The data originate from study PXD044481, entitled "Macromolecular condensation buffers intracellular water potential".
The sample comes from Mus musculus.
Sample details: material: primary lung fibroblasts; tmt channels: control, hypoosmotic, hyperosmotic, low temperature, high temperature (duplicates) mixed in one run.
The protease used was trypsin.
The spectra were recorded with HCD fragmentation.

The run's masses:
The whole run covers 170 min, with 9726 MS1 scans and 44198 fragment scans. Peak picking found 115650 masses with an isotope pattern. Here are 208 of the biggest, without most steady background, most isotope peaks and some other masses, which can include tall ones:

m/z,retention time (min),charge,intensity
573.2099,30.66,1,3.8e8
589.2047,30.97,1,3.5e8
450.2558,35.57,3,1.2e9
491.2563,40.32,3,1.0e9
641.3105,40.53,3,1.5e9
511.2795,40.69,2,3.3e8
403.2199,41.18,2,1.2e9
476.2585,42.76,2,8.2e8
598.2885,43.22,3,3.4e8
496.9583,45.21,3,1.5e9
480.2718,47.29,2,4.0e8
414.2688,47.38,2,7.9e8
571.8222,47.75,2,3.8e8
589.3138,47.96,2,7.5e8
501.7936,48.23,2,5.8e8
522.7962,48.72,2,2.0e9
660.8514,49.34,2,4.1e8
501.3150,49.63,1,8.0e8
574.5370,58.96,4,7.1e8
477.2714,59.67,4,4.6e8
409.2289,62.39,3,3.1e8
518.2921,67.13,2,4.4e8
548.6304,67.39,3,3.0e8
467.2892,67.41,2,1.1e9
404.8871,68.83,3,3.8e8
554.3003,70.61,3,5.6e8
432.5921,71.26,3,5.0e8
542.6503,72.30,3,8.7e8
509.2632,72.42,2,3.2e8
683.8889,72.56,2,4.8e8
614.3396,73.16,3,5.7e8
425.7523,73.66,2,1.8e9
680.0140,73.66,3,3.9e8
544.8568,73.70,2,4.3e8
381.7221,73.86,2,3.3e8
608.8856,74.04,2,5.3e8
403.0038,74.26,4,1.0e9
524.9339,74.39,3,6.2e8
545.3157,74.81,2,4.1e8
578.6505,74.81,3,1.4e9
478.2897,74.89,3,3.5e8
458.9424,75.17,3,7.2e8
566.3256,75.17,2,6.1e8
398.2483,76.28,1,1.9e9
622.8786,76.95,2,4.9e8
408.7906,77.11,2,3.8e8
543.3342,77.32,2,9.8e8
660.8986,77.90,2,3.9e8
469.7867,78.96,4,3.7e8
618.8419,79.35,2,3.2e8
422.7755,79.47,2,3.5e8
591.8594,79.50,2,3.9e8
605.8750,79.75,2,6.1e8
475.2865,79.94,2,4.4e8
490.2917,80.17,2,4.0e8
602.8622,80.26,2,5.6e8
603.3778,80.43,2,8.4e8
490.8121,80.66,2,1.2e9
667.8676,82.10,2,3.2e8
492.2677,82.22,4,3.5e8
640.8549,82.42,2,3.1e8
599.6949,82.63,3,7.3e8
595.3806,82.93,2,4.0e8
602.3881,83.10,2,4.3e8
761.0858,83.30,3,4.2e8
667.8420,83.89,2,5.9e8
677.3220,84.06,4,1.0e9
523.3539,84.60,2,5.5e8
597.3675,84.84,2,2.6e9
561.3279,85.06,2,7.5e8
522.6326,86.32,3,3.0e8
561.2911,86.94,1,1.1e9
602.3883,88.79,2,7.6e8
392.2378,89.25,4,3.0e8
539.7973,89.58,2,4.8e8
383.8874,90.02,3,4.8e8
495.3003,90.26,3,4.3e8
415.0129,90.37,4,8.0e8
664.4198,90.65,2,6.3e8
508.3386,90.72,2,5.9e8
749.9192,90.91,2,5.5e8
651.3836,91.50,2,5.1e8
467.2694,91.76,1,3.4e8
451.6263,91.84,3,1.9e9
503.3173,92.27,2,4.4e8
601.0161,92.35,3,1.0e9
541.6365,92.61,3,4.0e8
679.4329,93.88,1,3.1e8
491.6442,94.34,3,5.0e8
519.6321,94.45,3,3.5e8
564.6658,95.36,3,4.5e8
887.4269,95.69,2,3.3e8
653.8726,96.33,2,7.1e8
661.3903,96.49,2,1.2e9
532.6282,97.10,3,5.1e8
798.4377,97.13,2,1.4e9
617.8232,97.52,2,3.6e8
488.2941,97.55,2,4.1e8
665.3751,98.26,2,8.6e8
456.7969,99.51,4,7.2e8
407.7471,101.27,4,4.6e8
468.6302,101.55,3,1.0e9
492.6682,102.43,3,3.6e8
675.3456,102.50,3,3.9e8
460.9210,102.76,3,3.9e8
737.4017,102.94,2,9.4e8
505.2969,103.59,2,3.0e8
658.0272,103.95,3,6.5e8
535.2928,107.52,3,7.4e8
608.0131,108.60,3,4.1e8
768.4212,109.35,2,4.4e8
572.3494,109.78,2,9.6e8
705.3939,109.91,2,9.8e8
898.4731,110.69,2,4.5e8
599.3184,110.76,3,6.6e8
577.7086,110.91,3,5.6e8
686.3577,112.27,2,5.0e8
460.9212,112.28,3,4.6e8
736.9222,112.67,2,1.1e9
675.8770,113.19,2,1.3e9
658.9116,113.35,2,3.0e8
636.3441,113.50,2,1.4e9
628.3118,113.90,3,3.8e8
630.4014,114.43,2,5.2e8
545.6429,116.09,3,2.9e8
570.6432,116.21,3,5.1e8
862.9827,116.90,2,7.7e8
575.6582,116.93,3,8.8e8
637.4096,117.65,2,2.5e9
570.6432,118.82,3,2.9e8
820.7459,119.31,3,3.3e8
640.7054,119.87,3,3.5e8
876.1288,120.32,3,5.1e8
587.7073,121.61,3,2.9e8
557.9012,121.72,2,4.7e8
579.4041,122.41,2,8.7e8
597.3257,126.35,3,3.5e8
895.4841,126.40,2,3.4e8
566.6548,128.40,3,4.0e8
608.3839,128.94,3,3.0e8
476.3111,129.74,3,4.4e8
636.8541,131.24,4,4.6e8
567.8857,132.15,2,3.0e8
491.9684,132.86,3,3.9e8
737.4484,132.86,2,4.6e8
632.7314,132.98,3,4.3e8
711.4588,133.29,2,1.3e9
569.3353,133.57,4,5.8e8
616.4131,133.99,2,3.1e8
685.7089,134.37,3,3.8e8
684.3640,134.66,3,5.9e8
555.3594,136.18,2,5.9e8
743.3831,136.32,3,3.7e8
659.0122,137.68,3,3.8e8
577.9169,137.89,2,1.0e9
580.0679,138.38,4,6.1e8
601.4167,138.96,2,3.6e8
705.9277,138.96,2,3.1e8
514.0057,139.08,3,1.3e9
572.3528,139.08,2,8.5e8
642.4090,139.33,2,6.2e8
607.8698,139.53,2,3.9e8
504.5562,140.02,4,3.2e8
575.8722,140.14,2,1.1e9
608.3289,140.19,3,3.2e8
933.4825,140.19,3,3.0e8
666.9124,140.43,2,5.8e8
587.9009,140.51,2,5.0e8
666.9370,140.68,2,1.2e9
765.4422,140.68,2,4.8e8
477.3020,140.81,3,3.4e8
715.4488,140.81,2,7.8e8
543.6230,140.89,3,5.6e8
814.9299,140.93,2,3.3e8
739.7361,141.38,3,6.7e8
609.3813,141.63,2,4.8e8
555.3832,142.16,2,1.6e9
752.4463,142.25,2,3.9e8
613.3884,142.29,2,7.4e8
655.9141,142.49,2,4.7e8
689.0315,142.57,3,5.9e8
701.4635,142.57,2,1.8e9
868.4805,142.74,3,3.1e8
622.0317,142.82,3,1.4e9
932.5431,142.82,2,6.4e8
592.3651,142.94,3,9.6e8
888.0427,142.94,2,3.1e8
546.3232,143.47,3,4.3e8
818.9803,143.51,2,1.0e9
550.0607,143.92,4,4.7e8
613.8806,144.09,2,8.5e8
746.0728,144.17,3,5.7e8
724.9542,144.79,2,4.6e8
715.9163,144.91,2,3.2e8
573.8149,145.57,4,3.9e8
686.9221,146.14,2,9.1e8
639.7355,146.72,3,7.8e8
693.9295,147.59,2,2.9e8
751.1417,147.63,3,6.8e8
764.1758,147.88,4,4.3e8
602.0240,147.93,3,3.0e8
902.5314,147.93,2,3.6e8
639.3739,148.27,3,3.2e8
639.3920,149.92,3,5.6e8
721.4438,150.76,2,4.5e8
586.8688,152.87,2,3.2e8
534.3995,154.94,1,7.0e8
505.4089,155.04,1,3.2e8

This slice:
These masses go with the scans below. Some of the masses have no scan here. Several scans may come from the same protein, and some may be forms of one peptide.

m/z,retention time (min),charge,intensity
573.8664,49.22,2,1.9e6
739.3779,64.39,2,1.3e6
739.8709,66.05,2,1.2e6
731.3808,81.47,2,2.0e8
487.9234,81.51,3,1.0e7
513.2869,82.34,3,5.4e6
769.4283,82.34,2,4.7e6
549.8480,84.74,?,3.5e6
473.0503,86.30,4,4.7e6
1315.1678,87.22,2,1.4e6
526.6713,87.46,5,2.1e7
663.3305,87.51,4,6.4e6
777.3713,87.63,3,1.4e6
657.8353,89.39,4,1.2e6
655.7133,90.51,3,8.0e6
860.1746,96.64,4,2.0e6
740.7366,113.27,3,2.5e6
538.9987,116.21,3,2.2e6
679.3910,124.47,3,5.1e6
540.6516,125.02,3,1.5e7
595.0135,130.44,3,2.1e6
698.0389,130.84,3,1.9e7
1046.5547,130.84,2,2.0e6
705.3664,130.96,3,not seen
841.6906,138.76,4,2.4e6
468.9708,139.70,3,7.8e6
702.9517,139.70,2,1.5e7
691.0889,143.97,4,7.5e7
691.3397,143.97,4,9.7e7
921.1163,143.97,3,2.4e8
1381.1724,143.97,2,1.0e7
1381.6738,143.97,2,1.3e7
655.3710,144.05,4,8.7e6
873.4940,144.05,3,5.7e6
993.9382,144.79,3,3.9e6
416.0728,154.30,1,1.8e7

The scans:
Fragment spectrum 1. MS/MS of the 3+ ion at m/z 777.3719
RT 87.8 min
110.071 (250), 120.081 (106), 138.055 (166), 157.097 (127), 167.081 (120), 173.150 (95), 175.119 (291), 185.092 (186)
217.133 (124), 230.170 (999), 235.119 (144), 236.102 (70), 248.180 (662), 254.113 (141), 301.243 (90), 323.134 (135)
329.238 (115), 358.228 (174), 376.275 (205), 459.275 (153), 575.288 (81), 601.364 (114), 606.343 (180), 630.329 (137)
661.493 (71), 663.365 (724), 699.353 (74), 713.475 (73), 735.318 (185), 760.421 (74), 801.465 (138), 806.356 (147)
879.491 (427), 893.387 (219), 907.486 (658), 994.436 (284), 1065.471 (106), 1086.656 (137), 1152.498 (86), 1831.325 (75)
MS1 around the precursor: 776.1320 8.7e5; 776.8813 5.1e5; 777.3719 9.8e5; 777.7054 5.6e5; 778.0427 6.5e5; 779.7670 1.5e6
Peptide: (+229.16)-QTFGPFPSSSATSAC(+57.02)NATNR
Chance of being right: 99%
Fragment assignments: 175.12 y_1 | 575.29 y_5 | 735.32 y_6 | 806.36 y_7 | 893.39 y_8 | 994.44 y_9 | 1065.47 y_10 | 1152.50 y_11 | 358.23 b_1 | 459.28 b_2 | 606.34 b_3 | 663.37 b_4 | 760.42 b_5 | 907.49 b_6 | 879.49 a_6 | 157.10 internal PS-CO | 167.08 internal PS-H2O | 185.09 internal PS | 120.08 F immonium | 230.17 intact tag

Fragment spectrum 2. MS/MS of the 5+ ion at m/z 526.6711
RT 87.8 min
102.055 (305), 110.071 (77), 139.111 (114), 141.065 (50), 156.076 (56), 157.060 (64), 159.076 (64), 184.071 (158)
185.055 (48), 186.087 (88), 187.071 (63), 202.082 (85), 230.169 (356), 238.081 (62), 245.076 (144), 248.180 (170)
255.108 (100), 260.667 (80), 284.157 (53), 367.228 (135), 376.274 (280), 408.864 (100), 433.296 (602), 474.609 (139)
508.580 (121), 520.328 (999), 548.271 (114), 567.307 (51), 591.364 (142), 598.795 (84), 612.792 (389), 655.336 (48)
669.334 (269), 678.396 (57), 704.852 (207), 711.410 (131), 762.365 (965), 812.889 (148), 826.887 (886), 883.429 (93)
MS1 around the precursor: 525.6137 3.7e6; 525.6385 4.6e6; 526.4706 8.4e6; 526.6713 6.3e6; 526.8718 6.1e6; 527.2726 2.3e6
Peptide: (+229.16)-HAEQERDELADEIANSASGK(+229.16) with an M+1 precursor
Chance of being right: 98%
Fragment assignments: 376.27 y_1 | 433.30 y_2 | 520.33 y_3 | 260.67 y_3 2+ | 591.36 y_4 | 678.40 y_5 | 367.23 b_1 | 567.31 b_3 | 284.16 b_3 2+ | 548.27 b_7 2+ | 612.79 b_8 2+ | 408.86 b_8 3+ | 669.33 b_9 2+ | 704.85 b_10 2+ | 762.37 b_11 2+ | 508.58 b_11 3+ | 826.89 b_12 2+ | 883.43 b_13 2+ | 141.07 internal SA-H2O | 159.08 internal SA | 184.07 internal NS-H2O | 186.09 internal AN | 187.07 internal AD | 202.08 internal NS | 245.08 internal DE | 102.06 E immonium | 110.07 H immonium | 230.17 intact tag

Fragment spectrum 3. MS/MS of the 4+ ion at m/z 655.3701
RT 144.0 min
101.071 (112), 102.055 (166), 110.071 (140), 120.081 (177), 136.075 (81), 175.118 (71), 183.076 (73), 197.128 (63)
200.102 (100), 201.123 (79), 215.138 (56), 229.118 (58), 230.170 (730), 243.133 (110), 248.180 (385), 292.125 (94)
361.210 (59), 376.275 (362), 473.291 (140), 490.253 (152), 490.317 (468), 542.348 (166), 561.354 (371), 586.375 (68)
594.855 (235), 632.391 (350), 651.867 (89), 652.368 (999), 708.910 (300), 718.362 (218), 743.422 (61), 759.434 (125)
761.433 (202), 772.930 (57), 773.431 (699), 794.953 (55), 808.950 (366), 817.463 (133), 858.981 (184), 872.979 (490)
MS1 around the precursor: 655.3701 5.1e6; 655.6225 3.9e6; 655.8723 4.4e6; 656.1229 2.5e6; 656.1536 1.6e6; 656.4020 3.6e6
Peptide: (+229.16)-MEIDLK(+229.16)DLEAQIEAANK(+229.16)
Chance of being right: 99%
Fragment assignments: 376.28 y_1 | 490.32 y_2 | 561.35 y_3 | 632.39 y_4 | 761.43 y_5 | 361.21 b_1 | 490.25 b_2 | 718.36 b_4 | 594.86 b_6 2+ | 652.37 b_7 2+ | 708.91 b_8 2+ | 773.43 b_9 2+ | 808.95 b_10 2+ | 872.98 b_11 2+ | 473.29 y_2-NH3 | 743.42 y_5-H2O | 200.10 internal AQ | 201.12 internal ID-CO | 215.14 internal EI-CO | 229.12 internal ID | 243.13 internal EI | 586.38 internal DLK(+229.16) | 101.07 Q immonium | 102.06 E immonium | 230.17 intact tag

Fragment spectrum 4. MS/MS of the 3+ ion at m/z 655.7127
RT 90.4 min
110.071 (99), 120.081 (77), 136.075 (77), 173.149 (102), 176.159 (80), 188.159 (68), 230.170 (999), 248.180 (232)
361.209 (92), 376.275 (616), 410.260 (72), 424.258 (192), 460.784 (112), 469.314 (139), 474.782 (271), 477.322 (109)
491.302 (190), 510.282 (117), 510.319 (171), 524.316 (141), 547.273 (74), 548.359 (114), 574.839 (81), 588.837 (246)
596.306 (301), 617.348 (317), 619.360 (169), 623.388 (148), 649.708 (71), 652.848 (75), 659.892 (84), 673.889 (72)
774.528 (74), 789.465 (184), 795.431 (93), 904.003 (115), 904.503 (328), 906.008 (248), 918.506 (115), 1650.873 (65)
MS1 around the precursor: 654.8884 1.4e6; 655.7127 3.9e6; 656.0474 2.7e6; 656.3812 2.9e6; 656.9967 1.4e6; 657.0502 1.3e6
Peptide: (+229.16)-MK(+229.16)ETVEGLQDK(+229.16)
Chance of being right: 99%
Fragment assignments: 376.28 y_1 | 491.30 y_2 | 619.36 y_3 | 789.47 y_5 | 918.51 y_6 | 361.21 b_1 | 424.26 b_3 2+ | 474.78 b_4 2+ | 524.32 b_5 2+ | 588.84 b_6 2+ | 617.35 b_7 2+ | 673.89 b_8 2+ | 795.43 b_10 2+ | 649.71 prec-H2O 3+ | 230.17 intact tag

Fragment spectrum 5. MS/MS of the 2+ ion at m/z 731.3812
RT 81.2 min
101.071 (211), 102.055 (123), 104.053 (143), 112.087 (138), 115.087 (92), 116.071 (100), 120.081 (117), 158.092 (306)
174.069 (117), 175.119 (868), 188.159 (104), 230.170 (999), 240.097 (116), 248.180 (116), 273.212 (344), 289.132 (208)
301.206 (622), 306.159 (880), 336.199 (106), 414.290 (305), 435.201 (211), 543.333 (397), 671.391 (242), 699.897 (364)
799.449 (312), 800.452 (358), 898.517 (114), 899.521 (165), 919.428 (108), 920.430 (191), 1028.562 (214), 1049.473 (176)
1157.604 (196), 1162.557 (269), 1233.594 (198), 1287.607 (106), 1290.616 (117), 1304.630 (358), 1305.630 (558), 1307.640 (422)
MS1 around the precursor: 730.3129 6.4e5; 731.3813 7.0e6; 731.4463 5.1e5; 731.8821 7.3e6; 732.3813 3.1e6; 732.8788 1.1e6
Peptide: (+229.16)-ALEQQVEEMR
Chance of being right: 99%
Fragment assignments: 175.12 y_1 | 306.16 y_2 | 435.20 y_3 | 919.43 y_7 | 301.21 b_1 | 414.29 b_2 | 543.33 b_3 | 671.39 b_4 | 799.45 b_5 | 898.52 b_6 | 158.09 y_1-NH3 | 289.13 y_2-NH3 | 273.21 a_1 | 101.07 Q immonium | 102.06 E immonium | 104.05 M immonium | 112.09 R-NH3 immonium | 230.17 intact tag

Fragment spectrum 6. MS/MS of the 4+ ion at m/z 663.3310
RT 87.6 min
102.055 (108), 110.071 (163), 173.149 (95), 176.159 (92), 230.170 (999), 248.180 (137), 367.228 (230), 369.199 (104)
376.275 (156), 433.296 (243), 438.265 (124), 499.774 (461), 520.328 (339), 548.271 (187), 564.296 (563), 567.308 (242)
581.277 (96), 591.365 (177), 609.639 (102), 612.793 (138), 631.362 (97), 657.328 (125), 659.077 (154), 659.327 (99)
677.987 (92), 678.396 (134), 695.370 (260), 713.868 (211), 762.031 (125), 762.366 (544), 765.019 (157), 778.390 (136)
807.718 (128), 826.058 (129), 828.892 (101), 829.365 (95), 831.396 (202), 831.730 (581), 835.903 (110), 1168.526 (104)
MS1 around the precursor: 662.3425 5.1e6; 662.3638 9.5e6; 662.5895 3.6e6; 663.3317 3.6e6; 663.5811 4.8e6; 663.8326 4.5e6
Peptide: (+229.16)-HAEQERDELADEIANSASGK(+229.16) with a sodium ion in place of a proton (+21.982 Da) (unlocalised)
Chance of being right: 90%
Fragment assignments: 376.28 y_1 | 433.30 y_2 | 520.33 y_3 | 591.37 y_4 | 678.40 y_5 | 564.30 y_9 2+ | 657.33 y_11 2+ | 713.87 y_12 2+ | 778.39 y_13 2+ | 835.90 y_14 2+ | 609.64 y_15 3+ | 762.03 y_19 3+ | 367.23 b_1 | 438.27 b_2 | 567.31 b_3 | 695.37 b_4 | 548.27 b_7 2+ | 612.79 b_8 2+ | 762.37 b_11 2+ | 829.37 b_12-NH3 2+ | 659.08 prec-NH3 4+ | 102.06 E immonium | 110.07 H immonium | 230.17 intact tag | 659.33 prec-NH3 4+ M+1

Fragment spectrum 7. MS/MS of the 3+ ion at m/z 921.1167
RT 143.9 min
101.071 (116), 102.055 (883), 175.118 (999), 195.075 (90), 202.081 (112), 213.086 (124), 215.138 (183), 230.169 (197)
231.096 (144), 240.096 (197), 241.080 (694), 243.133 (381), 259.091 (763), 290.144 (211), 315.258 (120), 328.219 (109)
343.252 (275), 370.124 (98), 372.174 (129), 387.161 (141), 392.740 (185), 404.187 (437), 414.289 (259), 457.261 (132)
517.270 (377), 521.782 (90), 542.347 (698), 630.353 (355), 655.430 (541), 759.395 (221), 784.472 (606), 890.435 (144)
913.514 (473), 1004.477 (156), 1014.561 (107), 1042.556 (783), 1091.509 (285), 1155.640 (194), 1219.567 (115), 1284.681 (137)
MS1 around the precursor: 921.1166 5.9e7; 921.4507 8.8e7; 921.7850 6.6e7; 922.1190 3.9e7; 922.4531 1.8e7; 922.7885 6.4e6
Peptide: (+229.16)-IAQLEEELEEEQSNMELLNDR
Chance of being right: 99%
Fragment assignments: 175.12 y_1 | 290.14 y_2 | 404.19 y_3 | 517.27 y_4 | 630.35 y_5 | 759.40 y_6 | 890.44 y_7 | 1004.48 y_8 | 1091.51 y_9 | 1219.57 y_10 | 343.25 b_1 | 414.29 b_2 | 542.35 b_3 | 655.43 b_4 | 784.47 b_5 | 913.51 b_6 | 1042.56 b_7 | 1155.64 b_8 | 1284.68 b_9 | 387.16 y_3-NH3 | 315.26 a_1 | 1014.56 a_7 | 202.08 internal SN | 215.14 internal LE-CO | 231.10 internal EE-CO | 241.08 internal EE-H2O | 243.13 internal LE | 259.09 internal EE | 372.17 internal LEE | 101.07 Q immonium | 102.06 E immonium | 230.17 intact tag

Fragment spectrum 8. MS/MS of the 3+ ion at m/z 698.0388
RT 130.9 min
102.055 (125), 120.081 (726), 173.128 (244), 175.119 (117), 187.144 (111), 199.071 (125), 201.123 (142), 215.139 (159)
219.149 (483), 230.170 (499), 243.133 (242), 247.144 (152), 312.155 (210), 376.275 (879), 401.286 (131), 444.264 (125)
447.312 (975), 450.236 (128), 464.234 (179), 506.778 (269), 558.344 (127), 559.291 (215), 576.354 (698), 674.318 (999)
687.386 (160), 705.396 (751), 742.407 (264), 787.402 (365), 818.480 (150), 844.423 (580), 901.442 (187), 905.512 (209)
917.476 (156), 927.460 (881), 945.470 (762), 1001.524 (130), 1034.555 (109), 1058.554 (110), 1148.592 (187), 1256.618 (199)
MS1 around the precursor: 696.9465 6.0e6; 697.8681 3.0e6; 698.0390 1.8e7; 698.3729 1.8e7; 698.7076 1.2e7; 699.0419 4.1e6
Peptide: (+229.16)-VDDDLGTIESLEEAK(+229.16)
Chance of being right: 99%
Fragment assignments: 376.28 y_1 | 447.31 y_2 | 576.35 y_3 | 705.40 y_4 | 818.48 y_5 | 905.51 y_6 | 1034.56 y_7 | 444.26 b_2 | 559.29 b_3 | 674.32 b_4 | 787.40 b_5 | 844.42 b_6 | 945.47 b_7 | 1058.55 b_8 | 558.34 y_3-H2O | 687.39 y_4-H2O | 927.46 b_7-H2O | 1256.62 b_10-H2O | 917.48 a_7 | 173.13 internal SL-CO | 187.14 internal TI-CO | 201.12 internal SL | 215.14 internal TI | 243.13 internal IE | 102.06 E immonium | 230.17 intact tag

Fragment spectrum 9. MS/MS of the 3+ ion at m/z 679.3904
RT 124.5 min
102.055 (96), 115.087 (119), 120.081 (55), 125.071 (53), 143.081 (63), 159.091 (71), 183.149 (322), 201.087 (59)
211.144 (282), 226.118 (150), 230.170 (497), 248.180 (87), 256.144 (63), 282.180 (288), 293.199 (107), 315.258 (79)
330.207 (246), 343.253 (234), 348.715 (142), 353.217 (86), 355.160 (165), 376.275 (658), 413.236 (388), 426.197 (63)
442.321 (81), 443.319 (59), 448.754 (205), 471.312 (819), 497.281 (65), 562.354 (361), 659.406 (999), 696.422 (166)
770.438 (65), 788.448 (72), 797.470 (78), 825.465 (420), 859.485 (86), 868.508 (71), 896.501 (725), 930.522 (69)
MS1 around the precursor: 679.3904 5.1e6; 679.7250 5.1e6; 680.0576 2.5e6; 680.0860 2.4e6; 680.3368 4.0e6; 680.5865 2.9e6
Peptide: (+229.16)-LQPQEAPLAAEPWK(+229.16)
Chance of being right: 99%
Fragment assignments: 376.28 y_1 | 562.35 y_2 | 659.41 y_3 | 330.21 y_3 2+ | 788.45 y_4 | 859.49 y_5 | 930.52 y_6 | 343.25 b_1 | 471.31 b_2 | 696.42 b_4 | 825.47 b_5 | 896.50 b_6 | 770.44 y_4-H2O | 315.26 a_1 | 443.32 a_2 | 797.47 a_5 | 868.51 a_6 | 115.09 internal AA-CO | 143.08 internal AA | 183.15 internal PL-CO | 201.09 internal EA | 211.14 internal PL | 226.12 internal QP | 282.18 internal APL | 353.22 internal APLA | 355.16 internal PQE | 426.20 internal PQEA | 102.06 E immonium | 159.09 W immonium | 230.17 intact tag

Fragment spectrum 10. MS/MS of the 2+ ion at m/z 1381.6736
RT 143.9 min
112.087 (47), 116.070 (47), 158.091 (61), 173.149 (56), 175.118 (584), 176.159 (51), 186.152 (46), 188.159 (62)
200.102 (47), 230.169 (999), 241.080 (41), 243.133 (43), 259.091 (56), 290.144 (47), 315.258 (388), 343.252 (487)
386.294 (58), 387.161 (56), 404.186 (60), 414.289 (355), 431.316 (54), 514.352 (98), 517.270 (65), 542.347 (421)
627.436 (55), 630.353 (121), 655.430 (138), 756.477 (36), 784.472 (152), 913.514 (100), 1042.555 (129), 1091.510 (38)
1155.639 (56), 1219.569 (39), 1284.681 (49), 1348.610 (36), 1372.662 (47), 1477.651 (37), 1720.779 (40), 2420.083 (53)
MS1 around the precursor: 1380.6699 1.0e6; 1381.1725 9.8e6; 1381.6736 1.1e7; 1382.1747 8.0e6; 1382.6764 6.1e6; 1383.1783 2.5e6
Peptide: (+229.16)-IAQLEEELEEEQSNMELLNDR with an M+1 precursor
Chance of being right: 99%
Fragment assignments: 175.12 y_1 | 290.14 y_2 | 404.19 y_3 | 517.27 y_4 | 630.35 y_5 | 1091.51 y_9 | 1219.57 y_10 | 1348.61 y_11 | 1477.65 y_12 | 343.25 b_1 | 414.29 b_2 | 542.35 b_3 | 655.43 b_4 | 784.47 b_5 | 913.51 b_6 | 1042.56 b_7 | 1155.64 b_8 | 1284.68 b_9 | 158.09 y_1-NH3 | 387.16 y_3-NH3 | 315.26 a_1 | 386.29 a_2 | 514.35 a_3 | 627.44 a_4 | 756.48 a_5 | 1372.66 prec-NH3 2+ | 200.10 internal AQ | 241.08 internal EE-H2O | 243.13 internal LE | 259.09 internal EE | 112.09 R-NH3 immonium | 230.17 intact tag

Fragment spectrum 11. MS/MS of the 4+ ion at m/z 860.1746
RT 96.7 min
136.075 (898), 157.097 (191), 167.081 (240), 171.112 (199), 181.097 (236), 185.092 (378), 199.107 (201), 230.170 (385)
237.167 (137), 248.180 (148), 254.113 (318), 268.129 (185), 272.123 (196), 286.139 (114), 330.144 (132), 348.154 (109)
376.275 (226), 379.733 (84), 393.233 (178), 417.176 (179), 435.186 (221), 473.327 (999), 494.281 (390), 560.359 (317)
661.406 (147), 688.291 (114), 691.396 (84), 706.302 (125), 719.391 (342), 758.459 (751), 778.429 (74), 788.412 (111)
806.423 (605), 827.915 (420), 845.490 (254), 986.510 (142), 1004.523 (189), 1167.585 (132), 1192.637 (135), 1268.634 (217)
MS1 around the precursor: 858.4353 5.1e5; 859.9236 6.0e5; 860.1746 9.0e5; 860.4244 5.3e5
Peptide: (+229.16)-YTPQSPTYTPSSPSYSPSSPSYSPTSPK(+229.16) with an M+1 precursor
Chance of being right: 99%
Fragment assignments: 376.28 y_1 | 473.33 y_2 | 237.17 y_2 2+ | 560.36 y_3 | 661.41 y_4 | 758.46 y_5 | 379.73 y_5 2+ | 845.49 y_6 | 1192.64 y_9 | 393.23 b_1 | 494.28 b_2 | 719.39 b_4 | 806.42 b_5 | 1004.52 b_7 | 1167.59 b_8 | 1268.63 b_9 | 788.41 b_5-H2O | 986.51 b_7-H2O | 691.40 a_4 | 778.43 a_5 | 157.10 internal SP-CO | 167.08 internal SP-H2O | 171.11 internal TP-CO | 181.10 internal TP-H2O | 185.09 internal SP | 199.11 internal TP | 254.11 internal PSS-H2O | 268.13 internal SPT-H2O | 272.12 internal PSS | 286.14 internal SPT | 330.14 internal PSY-H2O | 348.15 internal PSY | 435.19 internal SPSY | 136.08 Y immonium | 230.17 intact tag

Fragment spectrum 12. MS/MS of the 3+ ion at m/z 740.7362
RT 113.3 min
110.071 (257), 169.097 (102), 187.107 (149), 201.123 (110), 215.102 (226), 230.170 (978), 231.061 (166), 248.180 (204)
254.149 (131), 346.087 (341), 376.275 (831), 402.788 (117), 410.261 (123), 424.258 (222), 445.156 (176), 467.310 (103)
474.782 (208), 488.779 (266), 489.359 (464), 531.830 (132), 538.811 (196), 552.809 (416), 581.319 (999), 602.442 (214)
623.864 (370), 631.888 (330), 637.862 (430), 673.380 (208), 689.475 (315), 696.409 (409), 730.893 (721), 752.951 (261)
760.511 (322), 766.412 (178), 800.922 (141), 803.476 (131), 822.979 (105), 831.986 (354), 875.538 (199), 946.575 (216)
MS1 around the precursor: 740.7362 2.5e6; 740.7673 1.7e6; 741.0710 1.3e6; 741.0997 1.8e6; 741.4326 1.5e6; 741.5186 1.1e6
Peptide: VDDDLGTIESLEEAK(+229.16)K(+229.16)
Chance of being right: 99%
Fragment assignments: 376.28 y_1 | 402.79 y_3 2+ | 467.31 y_4 2+ | 531.83 y_5 2+ | 631.89 y_7 2+ | 696.41 y_8 2+ | 752.95 y_9 2+ | 803.48 y_10 2+ | 831.99 y_11 2+ | 215.10 b_2 | 445.16 b_4 | 822.98 y_11-H2O 2+ | 187.11 a_2 | 346.09 internal DDD | 230.17 intact tag

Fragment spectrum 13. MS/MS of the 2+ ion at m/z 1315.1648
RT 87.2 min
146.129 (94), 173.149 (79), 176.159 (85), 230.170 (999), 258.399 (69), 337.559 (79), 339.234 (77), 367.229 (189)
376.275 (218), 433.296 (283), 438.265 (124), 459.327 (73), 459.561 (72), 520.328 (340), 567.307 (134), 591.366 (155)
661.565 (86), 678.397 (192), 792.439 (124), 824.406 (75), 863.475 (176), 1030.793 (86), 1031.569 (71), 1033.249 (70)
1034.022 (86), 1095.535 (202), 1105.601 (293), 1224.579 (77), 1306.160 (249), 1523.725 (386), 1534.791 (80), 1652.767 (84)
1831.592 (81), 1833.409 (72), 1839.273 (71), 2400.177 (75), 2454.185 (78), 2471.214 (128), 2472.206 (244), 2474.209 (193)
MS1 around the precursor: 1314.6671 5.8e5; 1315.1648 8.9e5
Peptide: (+229.16)-HAEQERDELADEIANSASGK(+229.16) with an M+1 precursor
Chance of being right: 99%
Fragment assignments: 376.28 y_1 | 433.30 y_2 | 520.33 y_3 | 591.37 y_4 | 678.40 y_5 | 792.44 y_6 | 863.48 y_7 | 1105.60 y_9 | 367.23 b_1 | 438.27 b_2 | 567.31 b_3 | 824.41 b_5 | 1095.54 b_7 | 1224.58 b_8 | 1523.73 b_11 | 1652.77 b_12 | 339.23 a_1 | 1306.16 prec-NH3 2+ | 230.17 intact tag

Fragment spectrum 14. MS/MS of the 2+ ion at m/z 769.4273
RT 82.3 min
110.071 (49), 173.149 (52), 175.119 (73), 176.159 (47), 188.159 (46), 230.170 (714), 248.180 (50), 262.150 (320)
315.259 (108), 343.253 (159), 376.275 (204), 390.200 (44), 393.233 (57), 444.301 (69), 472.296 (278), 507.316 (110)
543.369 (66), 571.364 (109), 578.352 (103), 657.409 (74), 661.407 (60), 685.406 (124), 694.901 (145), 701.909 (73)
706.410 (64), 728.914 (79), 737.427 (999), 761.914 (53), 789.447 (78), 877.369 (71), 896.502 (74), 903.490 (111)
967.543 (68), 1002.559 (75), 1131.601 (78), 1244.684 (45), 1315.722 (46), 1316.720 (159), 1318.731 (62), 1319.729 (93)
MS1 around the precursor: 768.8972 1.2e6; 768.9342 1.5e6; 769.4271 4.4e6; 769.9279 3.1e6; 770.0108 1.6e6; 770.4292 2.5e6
Peptide: (+229.16)-LEVNM(+15.99)QAMK(+229.16)
Chance of being right: 99%
Fragment assignments: 376.28 y_1 | 507.32 y_2 | 578.35 y_3 | 706.41 y_4 | 343.25 b_1 | 472.30 b_2 | 571.36 b_3 | 685.41 b_4 | 789.45 y_5-CH4SO | 903.49 y_6-CH4SO | 1002.56 y_7-CH4SO | 1131.60 y_8-CH4SO | 896.50 b_6-CH4SO | 967.54 b_7-CH4SO | 315.26 a_1 | 444.30 a_2 | 543.37 a_3 | 657.41 a_4 | 737.43 prec-CH4SO 2+ | 230.17 intact tag

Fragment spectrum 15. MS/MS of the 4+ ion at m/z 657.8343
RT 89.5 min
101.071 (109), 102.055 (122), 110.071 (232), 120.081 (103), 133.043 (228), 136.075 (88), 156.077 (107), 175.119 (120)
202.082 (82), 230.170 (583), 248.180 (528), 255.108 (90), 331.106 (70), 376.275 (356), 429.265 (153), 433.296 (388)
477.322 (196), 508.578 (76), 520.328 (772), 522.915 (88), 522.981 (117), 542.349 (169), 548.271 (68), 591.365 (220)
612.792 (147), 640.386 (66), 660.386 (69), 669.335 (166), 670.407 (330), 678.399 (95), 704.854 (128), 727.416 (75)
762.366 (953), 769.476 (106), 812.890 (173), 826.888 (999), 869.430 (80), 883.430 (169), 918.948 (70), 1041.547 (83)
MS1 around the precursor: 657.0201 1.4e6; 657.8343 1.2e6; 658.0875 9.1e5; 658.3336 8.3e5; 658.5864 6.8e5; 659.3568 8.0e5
Compared with scan 6, the neutral mass is about 21.99 Da lighter. Recurring here: that scan's b_7 2+, b_8 2+, b_11 2+, y_1, y_2, y_3, y_4 and y_5.
Peptide: (+229.16)-HAEQERDELADEIANSASGK(+229.16)
Chance of being right: 99%
Fragment assignments: 376.28 y_1 | 433.30 y_2 | 520.33 y_3 | 591.37 y_4 | 678.40 y_5 | 548.27 b_7 2+ | 612.79 b_8 2+ | 669.34 b_9 2+ | 704.85 b_10 2+ | 762.37 b_11 2+ | 508.58 b_11 3+ | 826.89 b_12 2+ | 883.43 b_13 2+ | 918.95 b_14 2+ | 660.39 y_5-H2O | 202.08 internal NS | 101.07 Q immonium | 102.06 E immonium | 110.07 H immonium | 230.17 intact tag
Apparently also in the isolation window: (+229.16)-AGALQVC(+57.02)PTDSYTK(+229.16), 3+, precursor 657.02. Ions: 429.27 b_3 | 477.32 y_2 | 542.35 b_4 | 640.39 y_3 | 670.41 b_5 | 727.42 y_4 | 769.48 b_6

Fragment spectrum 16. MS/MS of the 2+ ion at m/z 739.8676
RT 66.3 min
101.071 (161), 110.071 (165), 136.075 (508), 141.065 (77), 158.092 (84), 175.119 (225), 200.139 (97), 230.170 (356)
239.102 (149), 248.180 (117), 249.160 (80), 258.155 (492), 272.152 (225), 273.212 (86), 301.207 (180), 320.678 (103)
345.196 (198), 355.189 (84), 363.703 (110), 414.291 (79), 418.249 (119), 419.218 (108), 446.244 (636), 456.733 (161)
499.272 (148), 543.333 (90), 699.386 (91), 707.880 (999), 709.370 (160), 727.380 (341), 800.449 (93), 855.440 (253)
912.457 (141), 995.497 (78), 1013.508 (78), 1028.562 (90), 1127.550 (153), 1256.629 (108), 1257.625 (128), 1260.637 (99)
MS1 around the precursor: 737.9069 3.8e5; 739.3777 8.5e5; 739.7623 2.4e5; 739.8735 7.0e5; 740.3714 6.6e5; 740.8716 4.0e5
Peptide: (+229.16)-ALEQQ(+0.98)VEEM(+15.99)R
Chance of being right: 40%
Runners-up: (+229.16)-ALEQ(+0.98)QVEEM(+15.99)R (35%)
These differ only in where the modification sits.
Fragment assignments (top candidate): 175.12 y_1 | 301.21 b_1 | 414.29 b_2 | 543.33 b_3 | 158.09 y_1-NH3 | 258.16 y_2-CH4SO | 273.21 a_1 | 101.07 Q immonium | 230.17 intact tag

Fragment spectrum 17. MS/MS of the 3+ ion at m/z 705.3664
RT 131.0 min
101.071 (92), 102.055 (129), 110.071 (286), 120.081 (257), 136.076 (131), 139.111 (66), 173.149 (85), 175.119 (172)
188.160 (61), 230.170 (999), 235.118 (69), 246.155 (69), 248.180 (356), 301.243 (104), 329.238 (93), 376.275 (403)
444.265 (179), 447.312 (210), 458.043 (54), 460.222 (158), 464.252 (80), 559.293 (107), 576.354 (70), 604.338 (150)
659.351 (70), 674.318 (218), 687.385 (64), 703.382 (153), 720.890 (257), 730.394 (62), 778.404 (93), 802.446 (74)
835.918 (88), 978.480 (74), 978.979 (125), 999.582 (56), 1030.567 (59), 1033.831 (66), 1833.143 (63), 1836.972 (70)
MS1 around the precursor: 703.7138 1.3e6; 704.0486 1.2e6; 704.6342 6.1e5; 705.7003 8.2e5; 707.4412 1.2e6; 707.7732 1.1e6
Compared with scan 8, the neutral mass is about 21.98 Da heavier. The peaks in common include scan 8's b_2, b_3, b_4, y_1, y_2 and y_3.
Peptide: (+229.16)-VDDDLGTIESLEEAK(+229.16) with a sodium ion in place of a proton (+21.982 Da); the site is not settled
Chance of being right: 90%
Fragment assignments: 376.28 y_1 | 447.31 y_2 | 576.35 y_3 | 720.89 y_11 2+ | 778.40 y_12 2+ | 835.92 y_13 2+ | 329.24 b_1 | 444.27 b_2 | 559.29 b_3 | 674.32 b_4 | 687.39 y_4-H2O | 301.24 a_1 | 102.06 E immonium | 230.17 intact tag

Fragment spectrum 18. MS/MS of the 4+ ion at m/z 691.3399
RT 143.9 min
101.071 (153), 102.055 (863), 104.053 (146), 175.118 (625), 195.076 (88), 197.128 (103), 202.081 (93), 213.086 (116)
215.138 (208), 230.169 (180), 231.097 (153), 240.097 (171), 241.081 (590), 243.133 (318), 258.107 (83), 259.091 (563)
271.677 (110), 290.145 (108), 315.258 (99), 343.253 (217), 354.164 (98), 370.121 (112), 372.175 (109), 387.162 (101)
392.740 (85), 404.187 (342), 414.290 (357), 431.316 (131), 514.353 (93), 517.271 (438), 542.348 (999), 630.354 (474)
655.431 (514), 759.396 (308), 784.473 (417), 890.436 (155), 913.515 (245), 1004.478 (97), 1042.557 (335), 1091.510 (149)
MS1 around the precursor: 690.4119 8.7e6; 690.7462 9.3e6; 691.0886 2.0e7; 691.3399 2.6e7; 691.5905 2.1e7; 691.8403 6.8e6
Peptide: (+229.16)-IAQLEEELEEEQSNMELLNDR with an M+1 precursor
Chance of being right: 99%
Fragment assignments: 175.12 y_1 | 290.15 y_2 | 404.19 y_3 | 517.27 y_4 | 630.35 y_5 | 759.40 y_6 | 890.44 y_7 | 1004.48 y_8 | 1091.51 y_9 | 343.25 b_1 | 414.29 b_2 | 542.35 b_3 | 655.43 b_4 | 784.47 b_5 | 913.52 b_6 | 1042.56 b_7 | 387.16 y_3-NH3 | 315.26 a_1 | 514.35 a_3 | 202.08 internal SN | 215.14 internal LE-CO | 231.10 internal EE-CO | 240.10 internal EQ-H2O | 241.08 internal EE-H2O | 243.13 internal LE | 258.11 internal EQ | 259.09 internal EE | 354.16 internal LEE-H2O | 372.18 internal LEE | 101.07 Q immonium | 102.06 E immonium | 104.05 M immonium | 230.17 intact tag

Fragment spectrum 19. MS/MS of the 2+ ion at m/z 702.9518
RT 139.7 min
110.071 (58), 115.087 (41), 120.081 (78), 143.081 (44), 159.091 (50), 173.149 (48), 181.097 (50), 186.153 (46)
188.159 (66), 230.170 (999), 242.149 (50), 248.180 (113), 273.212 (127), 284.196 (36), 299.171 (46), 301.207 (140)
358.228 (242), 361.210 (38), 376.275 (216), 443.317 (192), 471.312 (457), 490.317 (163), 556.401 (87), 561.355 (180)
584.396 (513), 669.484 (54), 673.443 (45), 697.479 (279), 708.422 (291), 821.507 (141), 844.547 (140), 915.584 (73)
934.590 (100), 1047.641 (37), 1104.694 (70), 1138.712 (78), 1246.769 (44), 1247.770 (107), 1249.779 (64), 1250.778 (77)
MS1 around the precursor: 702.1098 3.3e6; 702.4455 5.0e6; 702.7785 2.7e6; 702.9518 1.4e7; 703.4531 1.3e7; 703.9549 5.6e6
Peptide: (+229.16)-AGLLIFANK(+229.16)
Chance of being right: 98%
Fragment assignments: 376.28 y_1 | 490.32 y_2 | 561.36 y_3 | 708.42 y_4 | 821.51 y_5 | 934.59 y_6 | 1104.69 y_8 | 301.21 b_1 | 358.23 b_2 | 471.31 b_3 | 584.40 b_4 | 697.48 b_5 | 844.55 b_6 | 915.58 b_7 | 273.21 a_1 | 443.32 a_3 | 556.40 a_4 | 669.48 a_5 | 284.20 internal GLL | 120.08 F immonium | 230.17 intact tag

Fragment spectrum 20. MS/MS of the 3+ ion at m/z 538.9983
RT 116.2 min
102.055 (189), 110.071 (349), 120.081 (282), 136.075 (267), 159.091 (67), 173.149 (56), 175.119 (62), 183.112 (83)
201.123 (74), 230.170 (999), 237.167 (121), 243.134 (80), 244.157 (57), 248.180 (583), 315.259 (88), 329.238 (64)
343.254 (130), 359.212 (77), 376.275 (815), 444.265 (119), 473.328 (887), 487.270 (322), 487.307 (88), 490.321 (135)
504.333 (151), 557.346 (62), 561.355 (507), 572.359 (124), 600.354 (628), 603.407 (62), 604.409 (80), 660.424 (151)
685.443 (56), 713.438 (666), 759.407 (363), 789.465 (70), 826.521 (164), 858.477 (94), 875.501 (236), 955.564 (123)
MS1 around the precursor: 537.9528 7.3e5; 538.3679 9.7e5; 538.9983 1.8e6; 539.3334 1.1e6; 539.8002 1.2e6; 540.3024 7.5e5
Peptide: (+229.16)-EQLLIEVGQK(+229.16)
Chance of being right: 99%
Fragment assignments: 376.28 y_1 | 504.33 y_2 | 561.36 y_3 | 660.42 y_4 | 789.47 y_5 | 359.21 b_1 | 487.27 b_2 | 600.35 b_3 | 713.44 b_4 | 826.52 b_5 | 955.56 b_6 | 487.31 y_2-NH3 | 244.16 y_2-NH3 2+ | 572.36 a_3 | 685.44 a_4 | 243.13 internal IE | 102.06 E immonium | 230.17 intact tag

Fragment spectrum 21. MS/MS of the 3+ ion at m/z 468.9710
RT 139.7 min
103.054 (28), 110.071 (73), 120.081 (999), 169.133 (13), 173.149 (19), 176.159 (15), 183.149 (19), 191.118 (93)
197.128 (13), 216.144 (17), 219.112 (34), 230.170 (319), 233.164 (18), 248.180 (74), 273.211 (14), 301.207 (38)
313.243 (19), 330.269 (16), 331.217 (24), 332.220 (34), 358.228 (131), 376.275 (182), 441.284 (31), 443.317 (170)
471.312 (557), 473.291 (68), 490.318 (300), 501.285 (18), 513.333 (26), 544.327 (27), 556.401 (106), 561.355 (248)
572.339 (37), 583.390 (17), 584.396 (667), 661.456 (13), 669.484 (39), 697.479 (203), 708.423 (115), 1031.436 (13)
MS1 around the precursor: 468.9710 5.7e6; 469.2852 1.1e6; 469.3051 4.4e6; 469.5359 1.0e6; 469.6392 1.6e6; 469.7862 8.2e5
Same neutral mass as scan 19, at another charge and at about the same time. Recurring here: scan 19's b_2, b_3, b_4, b_5, y_1, y_2, y_3 and y_4.
Peptide: (+229.16)-AGLLIFANK(+229.16)
Chance of being right: 98%
Fragment assignments: 376.28 y_1 | 490.32 y_2 | 561.36 y_3 | 708.42 y_4 | 301.21 b_1 | 358.23 b_2 | 471.31 b_3 | 584.40 b_4 | 697.48 b_5 | 473.29 y_2-NH3 | 544.33 y_3-NH3 | 273.21 a_1 | 443.32 a_3 | 556.40 a_4 | 669.48 a_5 | 191.12 internal FA-CO | 219.11 internal FA | 120.08 F immonium | 230.17 intact tag

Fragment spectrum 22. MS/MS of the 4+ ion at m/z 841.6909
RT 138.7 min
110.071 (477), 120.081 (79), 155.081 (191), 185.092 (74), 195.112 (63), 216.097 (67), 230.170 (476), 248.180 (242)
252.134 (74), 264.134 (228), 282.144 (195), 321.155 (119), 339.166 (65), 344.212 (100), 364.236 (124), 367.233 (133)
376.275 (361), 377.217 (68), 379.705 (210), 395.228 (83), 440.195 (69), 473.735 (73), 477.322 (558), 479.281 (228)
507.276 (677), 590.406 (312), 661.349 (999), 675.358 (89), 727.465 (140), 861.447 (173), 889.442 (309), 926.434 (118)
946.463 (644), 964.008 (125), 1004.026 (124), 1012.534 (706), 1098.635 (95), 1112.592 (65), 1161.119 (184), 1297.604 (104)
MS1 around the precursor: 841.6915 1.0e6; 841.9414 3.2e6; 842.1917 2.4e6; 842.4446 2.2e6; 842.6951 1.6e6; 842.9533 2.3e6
Peptide: (+229.16)-GGYPGPMGPPSIPPSFRPEDELEHLTK(+229.16)
Chance of being right: 99%
Fragment assignments: 376.28 y_1 | 477.32 y_2 | 590.41 y_3 | 727.47 y_4 | 364.24 y_4 2+ | 1098.64 y_7 | 964.01 y_14 2+ | 1012.53 y_15 2+ | 675.36 y_15 3+ | 1112.59 y_17 2+ | 1161.12 y_18 2+ | 344.21 b_2 | 507.28 b_3 | 661.35 b_5 | 889.44 b_7 | 946.46 b_8 | 1004.03 y_15-NH3 2+ | 479.28 a_3 | 861.45 a_7 | 155.08 internal PG | 185.09 internal PS | 195.11 internal PP | 252.13 internal PGP | 264.13 internal PPS-H2O | 282.14 internal PPS | 339.17 internal GPPS | 395.23 internal PPSI | 440.20 internal PGPMG | 110.07 H immonium | 120.08 F immonium | 230.17 intact tag

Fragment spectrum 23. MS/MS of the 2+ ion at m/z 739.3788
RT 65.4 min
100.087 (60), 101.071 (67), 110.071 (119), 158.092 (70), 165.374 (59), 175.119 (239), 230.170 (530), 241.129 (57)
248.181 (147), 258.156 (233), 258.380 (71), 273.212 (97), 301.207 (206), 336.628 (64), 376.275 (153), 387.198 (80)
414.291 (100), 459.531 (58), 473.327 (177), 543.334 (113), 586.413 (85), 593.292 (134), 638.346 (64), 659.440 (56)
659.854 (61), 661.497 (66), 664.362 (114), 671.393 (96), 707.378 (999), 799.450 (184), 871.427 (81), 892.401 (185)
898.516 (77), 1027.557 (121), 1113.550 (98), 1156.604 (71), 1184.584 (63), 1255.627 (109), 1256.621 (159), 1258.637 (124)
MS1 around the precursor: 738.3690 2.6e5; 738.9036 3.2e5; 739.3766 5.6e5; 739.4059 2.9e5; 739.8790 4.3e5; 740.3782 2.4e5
Against scan 5, the neutral mass is about 16.00 Da heavier. Recurring here: that scan's b_1, b_2, b_3, b_4, b_5, b_6 and y_1.
Peptide: (+229.16)-ALEQQVEEM(+15.99)R
Chance of being right: 99%
Fragment assignments: 175.12 y_1 | 301.21 b_1 | 414.29 b_2 | 543.33 b_3 | 671.39 b_4 | 799.45 b_5 | 898.52 b_6 | 1027.56 b_7 | 1156.60 b_8 | 158.09 y_1-NH3 | 258.16 y_2-CH4SO | 387.20 y_3-CH4SO | 871.43 y_7-CH4SO | 1113.55 y_9-CH4SO | 273.21 a_1 | 707.38 prec-CH4SO 2+ | 101.07 Q immonium | 230.17 intact tag

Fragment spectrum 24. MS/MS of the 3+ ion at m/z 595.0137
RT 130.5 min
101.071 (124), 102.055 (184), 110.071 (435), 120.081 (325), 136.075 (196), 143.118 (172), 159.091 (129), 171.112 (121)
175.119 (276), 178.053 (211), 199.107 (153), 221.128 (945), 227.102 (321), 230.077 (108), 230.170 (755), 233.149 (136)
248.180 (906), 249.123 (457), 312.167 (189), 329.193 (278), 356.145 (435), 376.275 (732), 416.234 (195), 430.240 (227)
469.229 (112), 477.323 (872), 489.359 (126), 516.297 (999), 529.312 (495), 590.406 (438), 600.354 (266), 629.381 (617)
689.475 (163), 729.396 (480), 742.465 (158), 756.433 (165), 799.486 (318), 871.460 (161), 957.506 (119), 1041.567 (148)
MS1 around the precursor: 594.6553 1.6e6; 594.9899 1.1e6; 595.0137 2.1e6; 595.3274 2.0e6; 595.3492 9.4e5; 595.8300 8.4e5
Peptide: not identified

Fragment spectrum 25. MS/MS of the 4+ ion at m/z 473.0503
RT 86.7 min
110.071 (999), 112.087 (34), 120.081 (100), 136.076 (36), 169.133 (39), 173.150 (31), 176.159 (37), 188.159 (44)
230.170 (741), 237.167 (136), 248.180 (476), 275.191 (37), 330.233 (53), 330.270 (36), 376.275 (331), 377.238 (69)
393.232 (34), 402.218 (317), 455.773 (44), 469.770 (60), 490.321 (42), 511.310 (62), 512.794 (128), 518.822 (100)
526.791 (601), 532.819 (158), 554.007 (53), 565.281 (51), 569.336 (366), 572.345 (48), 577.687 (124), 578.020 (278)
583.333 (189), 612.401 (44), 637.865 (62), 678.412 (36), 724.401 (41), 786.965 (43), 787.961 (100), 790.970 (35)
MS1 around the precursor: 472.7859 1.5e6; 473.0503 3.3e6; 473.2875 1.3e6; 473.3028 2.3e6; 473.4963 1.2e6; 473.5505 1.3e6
Peptide: (+229.16)-FLC(+57.02)GK(+229.16)PVRPK(+229.16)
Chance of being right: 90%
Fragment assignments: 376.28 y_1 | 237.17 y_2 2+ | 377.24 b_1 | 490.32 b_2 | 532.82 b_5 2+ | 612.40 y_3-NH3 | 572.35 b_6-H2O 2+ | 112.09 R-NH3 immonium | 120.08 F immonium | 230.17 intact tag

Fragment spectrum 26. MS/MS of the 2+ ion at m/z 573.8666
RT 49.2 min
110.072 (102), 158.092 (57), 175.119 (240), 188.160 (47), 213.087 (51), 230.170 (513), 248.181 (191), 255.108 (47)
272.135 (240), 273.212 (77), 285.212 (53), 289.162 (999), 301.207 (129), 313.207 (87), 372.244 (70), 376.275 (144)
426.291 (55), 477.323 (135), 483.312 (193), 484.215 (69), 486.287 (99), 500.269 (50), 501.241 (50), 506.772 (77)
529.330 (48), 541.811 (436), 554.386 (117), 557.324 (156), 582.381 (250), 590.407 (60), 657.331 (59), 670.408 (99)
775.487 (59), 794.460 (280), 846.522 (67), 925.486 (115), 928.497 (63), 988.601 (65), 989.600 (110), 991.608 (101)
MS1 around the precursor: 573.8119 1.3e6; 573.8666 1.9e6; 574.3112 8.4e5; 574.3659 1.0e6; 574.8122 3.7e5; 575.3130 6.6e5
Peptide: (+229.16)-AANAITK(+229.16)
Chance of being right: 99%
Fragment assignments: 376.28 y_1 | 477.32 y_2 | 590.41 y_3 | 775.49 y_5 | 846.52 y_6 | 301.21 b_1 | 372.24 b_2 | 486.29 b_3 | 557.32 b_4 | 670.41 b_5 | 273.21 a_1 | 529.33 a_4 | 230.17 intact tag

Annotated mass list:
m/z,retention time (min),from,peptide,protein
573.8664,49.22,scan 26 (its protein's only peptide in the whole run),(+229.16)-AANAITK(+229.16),Tmod3 (rests on one peptide)
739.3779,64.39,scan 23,(+229.16)-ALEQQVEEM(+15.99)R,Myh10
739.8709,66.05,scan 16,(+229.16)-ALEQQ(+0.98)VEEM(+15.99)R (only a guess),"Myh10, if the peptide is right"
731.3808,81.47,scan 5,(+229.16)-ALEQQVEEMR,Myh10
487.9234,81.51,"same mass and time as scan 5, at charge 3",(+229.16)-ALEQQVEEMR,Myh10
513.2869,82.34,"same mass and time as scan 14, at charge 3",(+229.16)-LEVNM(+15.99)QAMK(+229.16),Myh10
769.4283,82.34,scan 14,(+229.16)-LEVNM(+15.99)QAMK(+229.16),Myh10
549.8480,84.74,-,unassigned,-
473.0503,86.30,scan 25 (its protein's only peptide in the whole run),(+229.16)-FLC(+57.02)GK(+229.16)PVRPK(+229.16),Cemip (rests on one peptide)
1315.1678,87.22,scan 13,(+229.16)-HAEQERDELADEIANSASGK(+229.16) with an M+1 precursor,Myh10
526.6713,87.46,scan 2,(+229.16)-HAEQERDELADEIANSASGK(+229.16) with an M+1 precursor,Myh10
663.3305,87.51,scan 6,(+229.16)-HAEQERDELADEIANSASGK(+229.16) with a sodium ion in place of a proton (+21.982 Da); the site is not settled,Myh10
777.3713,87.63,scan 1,(+229.16)-QTFGPFPSSSATSAC(+57.02)NATNR,Ascc3
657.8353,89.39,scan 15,(+229.16)-HAEQERDELADEIANSASGK(+229.16),Myh10
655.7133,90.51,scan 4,(+229.16)-MK(+229.16)ETVEGLQDK(+229.16),Clip2
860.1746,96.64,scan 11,(+229.16)-YTPQSPTYTPSSPSYSPSSPSYSPTSPK(+229.16) with an M+1 precursor,Polr2a
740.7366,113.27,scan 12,VDDDLGTIESLEEAK(+229.16)K(+229.16),Myh10
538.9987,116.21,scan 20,(+229.16)-EQLLIEVGQK(+229.16),Ascc3
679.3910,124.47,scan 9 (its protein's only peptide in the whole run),(+229.16)-LQPQEAPLAAEPWK(+229.16),Nfkbia (rests on one peptide)
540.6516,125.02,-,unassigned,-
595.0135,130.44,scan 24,unassigned,-
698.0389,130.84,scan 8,(+229.16)-VDDDLGTIESLEEAK(+229.16),Myh10
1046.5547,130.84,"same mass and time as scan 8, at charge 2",(+229.16)-VDDDLGTIESLEEAK(+229.16),Myh10
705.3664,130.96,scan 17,"(+229.16)-VDDDLGTIESLEEAK(+229.16) and a sodium ion in place of a proton (+21.982 Da), position not fixed by the fragments",Myh10
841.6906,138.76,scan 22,(+229.16)-GGYPGPMGPPSIPPSFRPEDELEHLTK(+229.16),Lpp
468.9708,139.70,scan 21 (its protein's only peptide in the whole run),(+229.16)-AGLLIFANK(+229.16),Arl5a (rests on one peptide)
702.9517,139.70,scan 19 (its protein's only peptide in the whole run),(+229.16)-AGLLIFANK(+229.16),Arl5a (rests on one peptide)
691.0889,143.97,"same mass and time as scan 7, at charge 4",(+229.16)-IAQLEEELEEEQSNMELLNDR,Myh10
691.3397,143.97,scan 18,(+229.16)-IAQLEEELEEEQSNMELLNDR with an M+1 precursor,Myh10
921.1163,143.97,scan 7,(+229.16)-IAQLEEELEEEQSNMELLNDR,Myh10
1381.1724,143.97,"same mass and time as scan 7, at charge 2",(+229.16)-IAQLEEELEEEQSNMELLNDR,Myh10
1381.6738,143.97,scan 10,(+229.16)-IAQLEEELEEEQSNMELLNDR with an M+1 precursor,Myh10
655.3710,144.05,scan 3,(+229.16)-MEIDLK(+229.16)DLEAQIEAANK(+229.16),Myh10
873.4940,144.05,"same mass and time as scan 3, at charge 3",(+229.16)-MEIDLK(+229.16)DLEAQIEAANK(+229.16),Myh10
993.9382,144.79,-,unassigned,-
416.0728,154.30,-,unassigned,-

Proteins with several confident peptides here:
- Scans 1 and 20: 2 peptides of Activating signal cointegrator 1 complex subunit 3 (Ascc3, E9PZJ8). These scans cover residues 117-136 and 952-961 of its 2198 residues.
- Scans 2, 3, 5, 6, 7, 8, 10, 12, 13, 14, 15, 17, 18 and 23: 7 peptides of Myosin-10 (Myh10, Q61879). These scans cover residues 1380-1395, 1536-1545, 1565-1573, 1622-1638, 1705-1724 and 1738-1758 of its 1976 residues. Scan 16 may belong here too.